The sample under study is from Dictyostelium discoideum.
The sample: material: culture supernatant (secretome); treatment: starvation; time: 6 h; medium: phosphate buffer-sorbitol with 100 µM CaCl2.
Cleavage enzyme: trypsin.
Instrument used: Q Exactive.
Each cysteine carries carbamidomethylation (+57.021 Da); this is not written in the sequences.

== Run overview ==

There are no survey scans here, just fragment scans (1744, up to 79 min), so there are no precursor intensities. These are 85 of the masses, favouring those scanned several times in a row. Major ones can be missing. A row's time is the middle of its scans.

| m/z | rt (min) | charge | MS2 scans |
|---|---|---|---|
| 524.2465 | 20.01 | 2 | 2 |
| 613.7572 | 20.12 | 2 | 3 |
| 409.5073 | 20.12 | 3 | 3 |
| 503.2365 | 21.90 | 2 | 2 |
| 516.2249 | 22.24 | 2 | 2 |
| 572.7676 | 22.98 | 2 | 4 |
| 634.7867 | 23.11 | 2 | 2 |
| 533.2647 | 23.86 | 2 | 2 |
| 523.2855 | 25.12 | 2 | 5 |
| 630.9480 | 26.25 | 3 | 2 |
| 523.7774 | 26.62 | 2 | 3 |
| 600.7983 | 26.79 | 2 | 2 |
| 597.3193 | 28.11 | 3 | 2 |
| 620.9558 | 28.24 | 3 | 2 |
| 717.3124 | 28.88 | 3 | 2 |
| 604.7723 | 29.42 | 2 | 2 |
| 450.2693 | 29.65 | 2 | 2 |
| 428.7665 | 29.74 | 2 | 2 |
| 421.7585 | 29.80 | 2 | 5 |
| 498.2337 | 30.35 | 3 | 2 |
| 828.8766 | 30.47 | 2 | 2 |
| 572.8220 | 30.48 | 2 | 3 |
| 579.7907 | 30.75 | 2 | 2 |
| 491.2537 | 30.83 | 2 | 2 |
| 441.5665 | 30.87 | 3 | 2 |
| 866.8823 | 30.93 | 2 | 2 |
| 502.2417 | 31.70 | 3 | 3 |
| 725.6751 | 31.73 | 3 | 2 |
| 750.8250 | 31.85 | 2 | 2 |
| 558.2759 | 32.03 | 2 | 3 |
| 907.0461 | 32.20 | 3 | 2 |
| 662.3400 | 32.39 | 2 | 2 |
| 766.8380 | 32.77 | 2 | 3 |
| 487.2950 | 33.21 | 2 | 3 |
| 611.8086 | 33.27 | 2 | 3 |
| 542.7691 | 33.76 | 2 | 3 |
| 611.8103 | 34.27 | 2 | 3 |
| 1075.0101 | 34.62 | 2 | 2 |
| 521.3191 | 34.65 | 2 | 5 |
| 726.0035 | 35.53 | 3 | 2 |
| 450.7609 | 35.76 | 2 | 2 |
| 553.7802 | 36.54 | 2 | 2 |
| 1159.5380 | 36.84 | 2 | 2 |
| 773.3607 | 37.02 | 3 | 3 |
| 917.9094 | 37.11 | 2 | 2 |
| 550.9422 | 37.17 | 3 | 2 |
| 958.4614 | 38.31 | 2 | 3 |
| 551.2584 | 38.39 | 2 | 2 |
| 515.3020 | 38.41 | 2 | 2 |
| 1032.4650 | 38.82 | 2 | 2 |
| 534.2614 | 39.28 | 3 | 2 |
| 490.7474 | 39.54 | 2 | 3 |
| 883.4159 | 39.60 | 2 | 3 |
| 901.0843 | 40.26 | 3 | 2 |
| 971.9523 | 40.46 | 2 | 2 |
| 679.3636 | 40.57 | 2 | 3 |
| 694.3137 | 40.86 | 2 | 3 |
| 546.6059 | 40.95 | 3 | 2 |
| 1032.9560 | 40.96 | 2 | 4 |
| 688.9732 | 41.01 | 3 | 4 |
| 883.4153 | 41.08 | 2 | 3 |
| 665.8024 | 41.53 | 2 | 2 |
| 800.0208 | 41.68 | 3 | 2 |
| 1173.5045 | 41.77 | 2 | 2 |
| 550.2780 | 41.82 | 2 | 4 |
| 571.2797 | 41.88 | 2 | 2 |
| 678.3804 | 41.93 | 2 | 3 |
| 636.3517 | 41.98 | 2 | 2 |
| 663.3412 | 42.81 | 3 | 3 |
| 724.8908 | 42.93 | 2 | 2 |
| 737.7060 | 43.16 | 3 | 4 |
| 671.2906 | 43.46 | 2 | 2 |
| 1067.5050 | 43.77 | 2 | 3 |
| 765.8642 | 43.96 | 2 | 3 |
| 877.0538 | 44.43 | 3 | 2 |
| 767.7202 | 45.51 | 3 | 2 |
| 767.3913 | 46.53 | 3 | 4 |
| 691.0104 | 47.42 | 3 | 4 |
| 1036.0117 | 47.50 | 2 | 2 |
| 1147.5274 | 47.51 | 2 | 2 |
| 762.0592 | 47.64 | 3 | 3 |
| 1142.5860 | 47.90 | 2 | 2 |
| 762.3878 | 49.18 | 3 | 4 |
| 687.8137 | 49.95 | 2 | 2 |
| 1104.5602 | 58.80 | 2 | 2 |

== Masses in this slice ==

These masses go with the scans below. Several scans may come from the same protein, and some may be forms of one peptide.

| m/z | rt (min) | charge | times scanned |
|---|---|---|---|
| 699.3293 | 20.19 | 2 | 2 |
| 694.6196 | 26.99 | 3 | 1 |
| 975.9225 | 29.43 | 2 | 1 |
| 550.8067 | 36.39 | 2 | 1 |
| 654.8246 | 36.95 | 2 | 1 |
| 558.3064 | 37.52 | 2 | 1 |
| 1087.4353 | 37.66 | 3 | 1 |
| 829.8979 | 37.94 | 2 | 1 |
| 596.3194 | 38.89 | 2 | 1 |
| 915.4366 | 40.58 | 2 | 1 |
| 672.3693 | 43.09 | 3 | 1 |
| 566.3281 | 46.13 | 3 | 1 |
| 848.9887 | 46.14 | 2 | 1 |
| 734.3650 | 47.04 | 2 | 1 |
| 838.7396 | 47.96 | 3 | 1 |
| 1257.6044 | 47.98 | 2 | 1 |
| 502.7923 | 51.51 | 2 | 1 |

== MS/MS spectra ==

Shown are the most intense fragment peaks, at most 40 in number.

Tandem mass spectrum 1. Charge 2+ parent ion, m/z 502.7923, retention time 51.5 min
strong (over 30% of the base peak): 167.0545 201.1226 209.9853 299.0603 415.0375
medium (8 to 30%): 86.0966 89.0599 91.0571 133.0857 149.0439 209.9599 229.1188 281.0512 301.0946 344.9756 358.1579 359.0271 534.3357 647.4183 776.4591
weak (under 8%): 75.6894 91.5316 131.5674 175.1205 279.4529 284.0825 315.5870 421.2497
What it could be:
1. DIEILFVR [99%]
Source protein: Uncharacterized protein (DDB_G0267570, Q55GP7)
Fragment matches:
mz,ion
421.2497,y3
534.3357,y4
647.4183,y5
776.4591,y6
229.1188,b2
358.1579,b3
201.1226,a2
86.0966,imm(L/I)

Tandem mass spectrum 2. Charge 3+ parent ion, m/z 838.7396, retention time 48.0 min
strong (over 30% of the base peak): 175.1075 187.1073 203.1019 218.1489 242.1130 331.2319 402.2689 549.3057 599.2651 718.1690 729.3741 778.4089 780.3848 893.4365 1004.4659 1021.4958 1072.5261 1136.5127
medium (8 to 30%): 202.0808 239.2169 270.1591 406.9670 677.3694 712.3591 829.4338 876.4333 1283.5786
What it could be:
1. TTGLENLSLTSNFDQDTQM[Oxidation]ALAK [99%]
Source protein: L,D-TPase catalytic domain-containing protein (DDB_G0279747, Q54WD2)
Fragment matches:
mz,ion
218.1489,y2
331.2319,y3
402.2689,y4
549.3057,y5
778.4089,y7
893.4365,y8
1021.4958,y9
1136.5127,y10
1283.5786,y11
203.1019,b2
729.3741,b7
829.4338,y8-CH4SO
1004.4659,y9-NH3
1072.5261,y10-CH4SO
242.1130,b3-H2O
599.2651,b6-NH3
175.1075,a2
202.0808,int. SN

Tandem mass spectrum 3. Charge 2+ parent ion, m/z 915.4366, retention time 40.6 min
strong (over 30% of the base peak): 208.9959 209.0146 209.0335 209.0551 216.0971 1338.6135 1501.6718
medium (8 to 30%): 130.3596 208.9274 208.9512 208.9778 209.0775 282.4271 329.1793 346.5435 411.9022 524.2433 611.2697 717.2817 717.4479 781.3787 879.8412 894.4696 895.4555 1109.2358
What it could be:
1. TNIYGGNTDLGISYEGR [90%]
Source protein: Uncharacterized protein (DDB_G0267570, Q55GP7)
Fragment matches:
mz,ion
524.2433,y4
611.2697,y5
781.3787,y7
894.4696,y8
1338.6135,y13
1501.6718,y14
216.0971,b2
329.1793,b3

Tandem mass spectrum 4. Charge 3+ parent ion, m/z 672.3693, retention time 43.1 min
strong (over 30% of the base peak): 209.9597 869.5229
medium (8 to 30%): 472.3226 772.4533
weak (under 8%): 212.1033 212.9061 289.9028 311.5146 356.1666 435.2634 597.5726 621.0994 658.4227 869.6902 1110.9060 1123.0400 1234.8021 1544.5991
What it could be:
1. LTLSQNAPSYAPNSVIIAR [60%]
Source protein: Uncharacterized protein (DDB_G0276275, Q7KWR6), if the peptide is right
Fragment matches:
mz,ion
472.3226,y4
658.4227,y6
869.5229,y8
435.2634,y8++

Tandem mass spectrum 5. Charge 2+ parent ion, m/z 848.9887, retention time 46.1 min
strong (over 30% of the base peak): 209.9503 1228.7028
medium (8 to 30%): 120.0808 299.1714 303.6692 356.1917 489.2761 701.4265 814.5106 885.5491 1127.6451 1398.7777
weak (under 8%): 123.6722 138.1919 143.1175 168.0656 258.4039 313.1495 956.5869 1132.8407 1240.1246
What it could be:
1. AVQGITGNAAIVISNIR [99%]
Source protein: L,D-TPase catalytic domain-containing protein (DDB_G0279747, Q54WD2)
Fragment matches:
mz,ion
489.2761,y4
701.4265,y6
814.5106,y7
885.5491,y8
956.5869,y9
1127.6451,y11
1228.7028,y12
299.1714,b3
356.1917,b4
143.1175,a2

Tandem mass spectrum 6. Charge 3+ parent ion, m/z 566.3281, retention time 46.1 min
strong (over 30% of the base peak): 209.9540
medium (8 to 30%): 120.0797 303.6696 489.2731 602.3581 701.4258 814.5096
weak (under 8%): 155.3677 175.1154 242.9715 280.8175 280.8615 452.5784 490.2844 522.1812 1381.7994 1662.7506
The same neutral mass as scan 5, at another charge and at about the same time. Shared peaks include scan 5's y4, y6 and y7.
What it could be:
1. AVQGITGNAAIVISNIR [90%]
Source protein: L,D-TPase catalytic domain-containing protein (DDB_G0279747, Q54WD2)
Fragment matches:
mz,ion
489.2731,y4
602.3581,y5
701.4258,y6
814.5096,y7
1381.7994,y14-NH3

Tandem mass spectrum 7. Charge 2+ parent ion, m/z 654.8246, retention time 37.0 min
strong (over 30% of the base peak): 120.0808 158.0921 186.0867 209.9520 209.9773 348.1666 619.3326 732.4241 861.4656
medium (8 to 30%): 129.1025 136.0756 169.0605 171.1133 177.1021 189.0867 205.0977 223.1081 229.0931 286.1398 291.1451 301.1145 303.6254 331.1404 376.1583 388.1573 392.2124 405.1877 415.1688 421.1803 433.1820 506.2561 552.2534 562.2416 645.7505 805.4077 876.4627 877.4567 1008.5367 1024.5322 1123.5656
What it could be:
1. NADFEIINTGSK [99%]
Source protein: Uncharacterized protein (DDB_G0267570, Q55GP7)
Fragment matches:
mz,ion
392.2124,y4
506.2561,y5
619.3326,y6
732.4241,y7
861.4656,y8
1008.5367,y9
1123.5656,y10
186.0867,b2
301.1145,b3
129.1025,y1-H2O
169.0605,b2-NH3
158.0921,a2
120.0808,imm(F)

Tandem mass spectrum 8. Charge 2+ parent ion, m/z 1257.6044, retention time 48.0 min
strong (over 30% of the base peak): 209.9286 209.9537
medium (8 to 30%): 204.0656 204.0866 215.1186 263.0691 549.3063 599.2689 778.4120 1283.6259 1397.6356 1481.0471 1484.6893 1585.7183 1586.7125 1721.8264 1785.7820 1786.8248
What it could be:
1. TTGLENLSLTSNFDQDTQM[Oxidation]ALAK [60%]
Source protein: L,D-TPase catalytic domain-containing protein (DDB_G0279747, Q54WD2), if the peptide is right
Fragment matches:
mz,ion
549.3063,y5
778.4120,y7
1397.6356,y12
1585.7183,y14
1721.8264,y16-CH4SO
599.2689,b6-NH3
1586.7125,y14 13C

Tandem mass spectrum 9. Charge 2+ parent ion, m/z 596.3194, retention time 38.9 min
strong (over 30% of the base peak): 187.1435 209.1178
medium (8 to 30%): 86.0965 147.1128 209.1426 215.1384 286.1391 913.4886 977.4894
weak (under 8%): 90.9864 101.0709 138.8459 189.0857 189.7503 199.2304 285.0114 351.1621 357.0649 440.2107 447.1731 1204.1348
What it could be: none found

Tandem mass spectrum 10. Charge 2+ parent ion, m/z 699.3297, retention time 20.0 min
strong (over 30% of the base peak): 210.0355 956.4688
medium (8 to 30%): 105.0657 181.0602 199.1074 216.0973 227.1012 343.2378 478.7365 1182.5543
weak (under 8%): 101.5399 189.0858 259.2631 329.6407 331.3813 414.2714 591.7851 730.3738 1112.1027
What it could be:
1. SQPEPESNDAPVK [90%]
Source protein: Protein disulfide-isomerase 2 (pdi2, Q54EN4)
Fragment matches:
mz,ion
343.2378,y3
414.2714,y4
730.3738,y7
956.4688,y9
478.7365,y9++
1182.5543,y11
591.7851,y11++
216.0973,b2
199.1074,int. PE-CO
227.1012,int. PE

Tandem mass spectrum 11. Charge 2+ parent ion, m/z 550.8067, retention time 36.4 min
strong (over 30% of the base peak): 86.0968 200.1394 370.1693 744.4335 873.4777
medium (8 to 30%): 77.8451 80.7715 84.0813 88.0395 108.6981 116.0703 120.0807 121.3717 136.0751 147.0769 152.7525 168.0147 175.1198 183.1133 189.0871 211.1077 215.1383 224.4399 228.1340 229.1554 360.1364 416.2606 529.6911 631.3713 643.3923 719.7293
What it could be:
1. NLETNLLQR [99%]
Source protein: Uncharacterized protein (DDB_G0267570, Q55GP7)
Fragment matches:
mz,ion
175.1198,y1
416.2606,y3
643.3923,y5
744.4335,y6
873.4777,y7
228.1340,b2
211.1077,b2-NH3
200.1394,a2
86.0968,imm(L/I)

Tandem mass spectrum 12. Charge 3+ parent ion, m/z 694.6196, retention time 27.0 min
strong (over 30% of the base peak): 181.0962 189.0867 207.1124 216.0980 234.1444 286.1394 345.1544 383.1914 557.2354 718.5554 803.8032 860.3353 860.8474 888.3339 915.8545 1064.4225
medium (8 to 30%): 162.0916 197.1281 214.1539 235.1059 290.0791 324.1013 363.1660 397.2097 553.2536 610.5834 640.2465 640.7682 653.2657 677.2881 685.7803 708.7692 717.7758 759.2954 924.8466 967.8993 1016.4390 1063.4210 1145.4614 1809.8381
What it could be:
1. FSQIGDECEKESDCYSK [99%]
Source protein: EB domain-containing protein (DDB_G0291572, Q54ED1)
Fragment matches:
mz,ion
234.1444,y2
397.2097,y3
557.2354,y4
759.2954,y6
888.3339,y7
1016.4390,y8
1145.4614,y9
653.2657,y10++
717.7758,y11++
803.8032,y13++
860.3353,y14++
967.8993,y16++
235.1059,b2
363.1660,b3
924.8466,b15++
708.7692,y11-H2O++
345.1544,b3-H2O
915.8545,b15-H2O++
207.1124,a2
216.0980,int. SQ
286.1394,int. IGD
290.0791,int. EC
324.1013,int. CY

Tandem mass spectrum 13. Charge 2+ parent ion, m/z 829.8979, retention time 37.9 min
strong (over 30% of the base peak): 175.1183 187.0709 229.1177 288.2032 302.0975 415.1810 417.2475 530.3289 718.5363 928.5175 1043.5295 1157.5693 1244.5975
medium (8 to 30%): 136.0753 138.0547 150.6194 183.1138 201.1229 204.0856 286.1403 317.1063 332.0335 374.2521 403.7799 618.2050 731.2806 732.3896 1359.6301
What it could be:
1. IDADSNDVPSDIEIR [98%]
Source protein: Protein disulfide-isomerase 2 (pdi2, Q54EN4)
Fragment matches:
mz,ion
175.1183,y1
288.2032,y2
417.2475,y3
530.3289,y4
732.3896,y6
928.5175,y8
1043.5295,y9
1157.5693,y10
1244.5975,y11
1359.6301,y12
229.1177,b2
415.1810,b4
731.2806,b7
201.1229,a2
187.0709,int. DA
302.0975,int. DAD
317.1063,int. DSN

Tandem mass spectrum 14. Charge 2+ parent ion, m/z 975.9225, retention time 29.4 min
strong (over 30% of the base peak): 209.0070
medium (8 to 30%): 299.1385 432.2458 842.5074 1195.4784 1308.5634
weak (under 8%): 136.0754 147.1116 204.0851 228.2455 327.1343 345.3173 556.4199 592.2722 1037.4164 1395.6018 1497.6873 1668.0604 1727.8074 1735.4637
What it could be:
1. YYQTSLGTNDDTCPSTK [99%]
Source protein: EB domain-containing protein (DDB_G0291572, Q54ED1)
Fragment matches:
mz,ion
147.1116,y1
432.2458,y4
592.2722,y5
1037.4164,y9
1195.4784,y11
1308.5634,y12
1395.6018,y13
327.1343,b2
299.1385,a2
136.0754,imm(Y)

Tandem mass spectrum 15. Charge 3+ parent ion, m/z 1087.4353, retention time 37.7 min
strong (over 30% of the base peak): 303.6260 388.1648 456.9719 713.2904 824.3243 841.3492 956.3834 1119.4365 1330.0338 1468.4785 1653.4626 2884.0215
What it could be:
1. NICTNPTNECKYEEDCLYDQYCQDK [60%]
Source protein: EB domain-containing protein (DDB_G0291572, Q54ED1), if the peptide is right
Fragment matches:
mz,ion
713.2904,y5
841.3492,y6
956.3834,y7
1119.4365,y8
388.1648,b3
824.3243,y6-NH3

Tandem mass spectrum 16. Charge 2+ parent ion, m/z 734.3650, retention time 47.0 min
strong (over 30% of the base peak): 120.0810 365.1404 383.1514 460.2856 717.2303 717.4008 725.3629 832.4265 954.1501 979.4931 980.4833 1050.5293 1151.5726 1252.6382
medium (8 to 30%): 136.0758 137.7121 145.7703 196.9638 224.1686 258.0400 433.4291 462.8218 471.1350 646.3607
What it could be:
1. QSTTAFDAWATLR [99%]
Source protein: Uncharacterized protein (DDB_G0267570, Q55GP7)
Fragment matches:
mz,ion
460.2856,y4
646.3607,y5
717.4008,y6
832.4265,y7
979.4931,y8
1050.5293,y9
1151.5726,y10
120.0810,imm(F)

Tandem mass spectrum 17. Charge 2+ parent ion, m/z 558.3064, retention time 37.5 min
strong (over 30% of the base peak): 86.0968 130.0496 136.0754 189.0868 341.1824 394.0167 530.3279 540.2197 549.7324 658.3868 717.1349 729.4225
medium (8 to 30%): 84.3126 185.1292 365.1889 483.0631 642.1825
What it could be:
1. EGSIAQIIER [90%]
Source protein: Ceroid-lipofuscinosis neuronal protein 5 homolog (cln5, Q553W9)
Fragment matches:
mz,ion
530.3279,y4
658.3868,y5
729.4225,y6
86.0968,imm(L/I)

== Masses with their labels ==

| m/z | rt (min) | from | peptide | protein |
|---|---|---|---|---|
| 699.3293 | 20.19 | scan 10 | SQPEPESNDAPVK | pdi2 |
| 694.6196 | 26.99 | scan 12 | FSQIGDECEKESDCYSK | EB domain-containing protein (Q54ED1) |
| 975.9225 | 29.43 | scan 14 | YYQTSLGTNDDTCPSTK | EB domain-containing protein (Q54ED1) |
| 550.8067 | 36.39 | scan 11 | NLETNLLQR | Uncharacterized protein (Q55GP7) |
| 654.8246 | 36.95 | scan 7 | NADFEIINTGSK | Uncharacterized protein (Q55GP7) |
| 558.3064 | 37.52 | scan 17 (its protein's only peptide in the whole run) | EGSIAQIIER | cln5 (rests on one peptide) |
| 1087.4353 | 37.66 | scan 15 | NICTNPTNECKYEEDCLYDQYCQDK (uncertain) | EB domain-containing protein (Q54ED1), if the peptide is right |
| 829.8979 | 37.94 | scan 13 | IDADSNDVPSDIEIR | pdi2 |
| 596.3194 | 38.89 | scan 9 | not assigned | - |
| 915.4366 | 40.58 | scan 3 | TNIYGGNTDLGISYEGR | Uncharacterized protein (Q55GP7) |
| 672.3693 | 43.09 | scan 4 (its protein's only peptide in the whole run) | LTLSQNAPSYAPNSVIIAR (uncertain) | Uncharacterized protein (Q7KWR6), if the peptide is right (rests on one peptide) |
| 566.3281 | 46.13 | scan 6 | AVQGITGNAAIVISNIR | L,D-TPase catalytic domain-containing protein (Q54WD2) |
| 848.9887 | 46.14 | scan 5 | AVQGITGNAAIVISNIR | L,D-TPase catalytic domain-containing protein (Q54WD2) |
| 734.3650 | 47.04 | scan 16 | QSTTAFDAWATLR | Uncharacterized protein (Q55GP7) |
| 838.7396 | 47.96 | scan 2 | TTGLENLSLTSNFDQDTQM[Oxidation]ALAK | L,D-TPase catalytic domain-containing protein (Q54WD2) |
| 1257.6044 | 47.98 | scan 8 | TTGLENLSLTSNFDQDTQM[Oxidation]ALAK (uncertain) | L,D-TPase catalytic domain-containing protein (Q54WD2), if the peptide is right |
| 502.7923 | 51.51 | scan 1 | DIEILFVR | Uncharacterized protein (Q55GP7) |

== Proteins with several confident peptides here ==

- Scans 1, 3, 7, 11 and 16: 5 peptides of Uncharacterized protein (DDB_G0267570, Q55GP7). These scans cover residues 367-379, 402-410, 426-442 and 529-548 of its 594 residues.
- Scans 2, 5 and 6: 2 peptides of L,D-TPase catalytic domain-containing protein (DDB_G0279747, Q54WD2). These scans cover residues 55-77 and 201-217 of its 289 residues. Scan 8 may belong here too.
- Scans 10 and 13: 2 peptides of Protein disulfide-isomerase 2 (pdi2, Q54EN4). These scans cover residues 367-379 and 434-448 of its 513 residues.
- Scans 12 and 14: 2 peptides of EB domain-containing protein (DDB_G0291572, Q54ED1). These scans cover residues 105-121 and 303-319 of its 349 residues. Scan 15 may belong here too.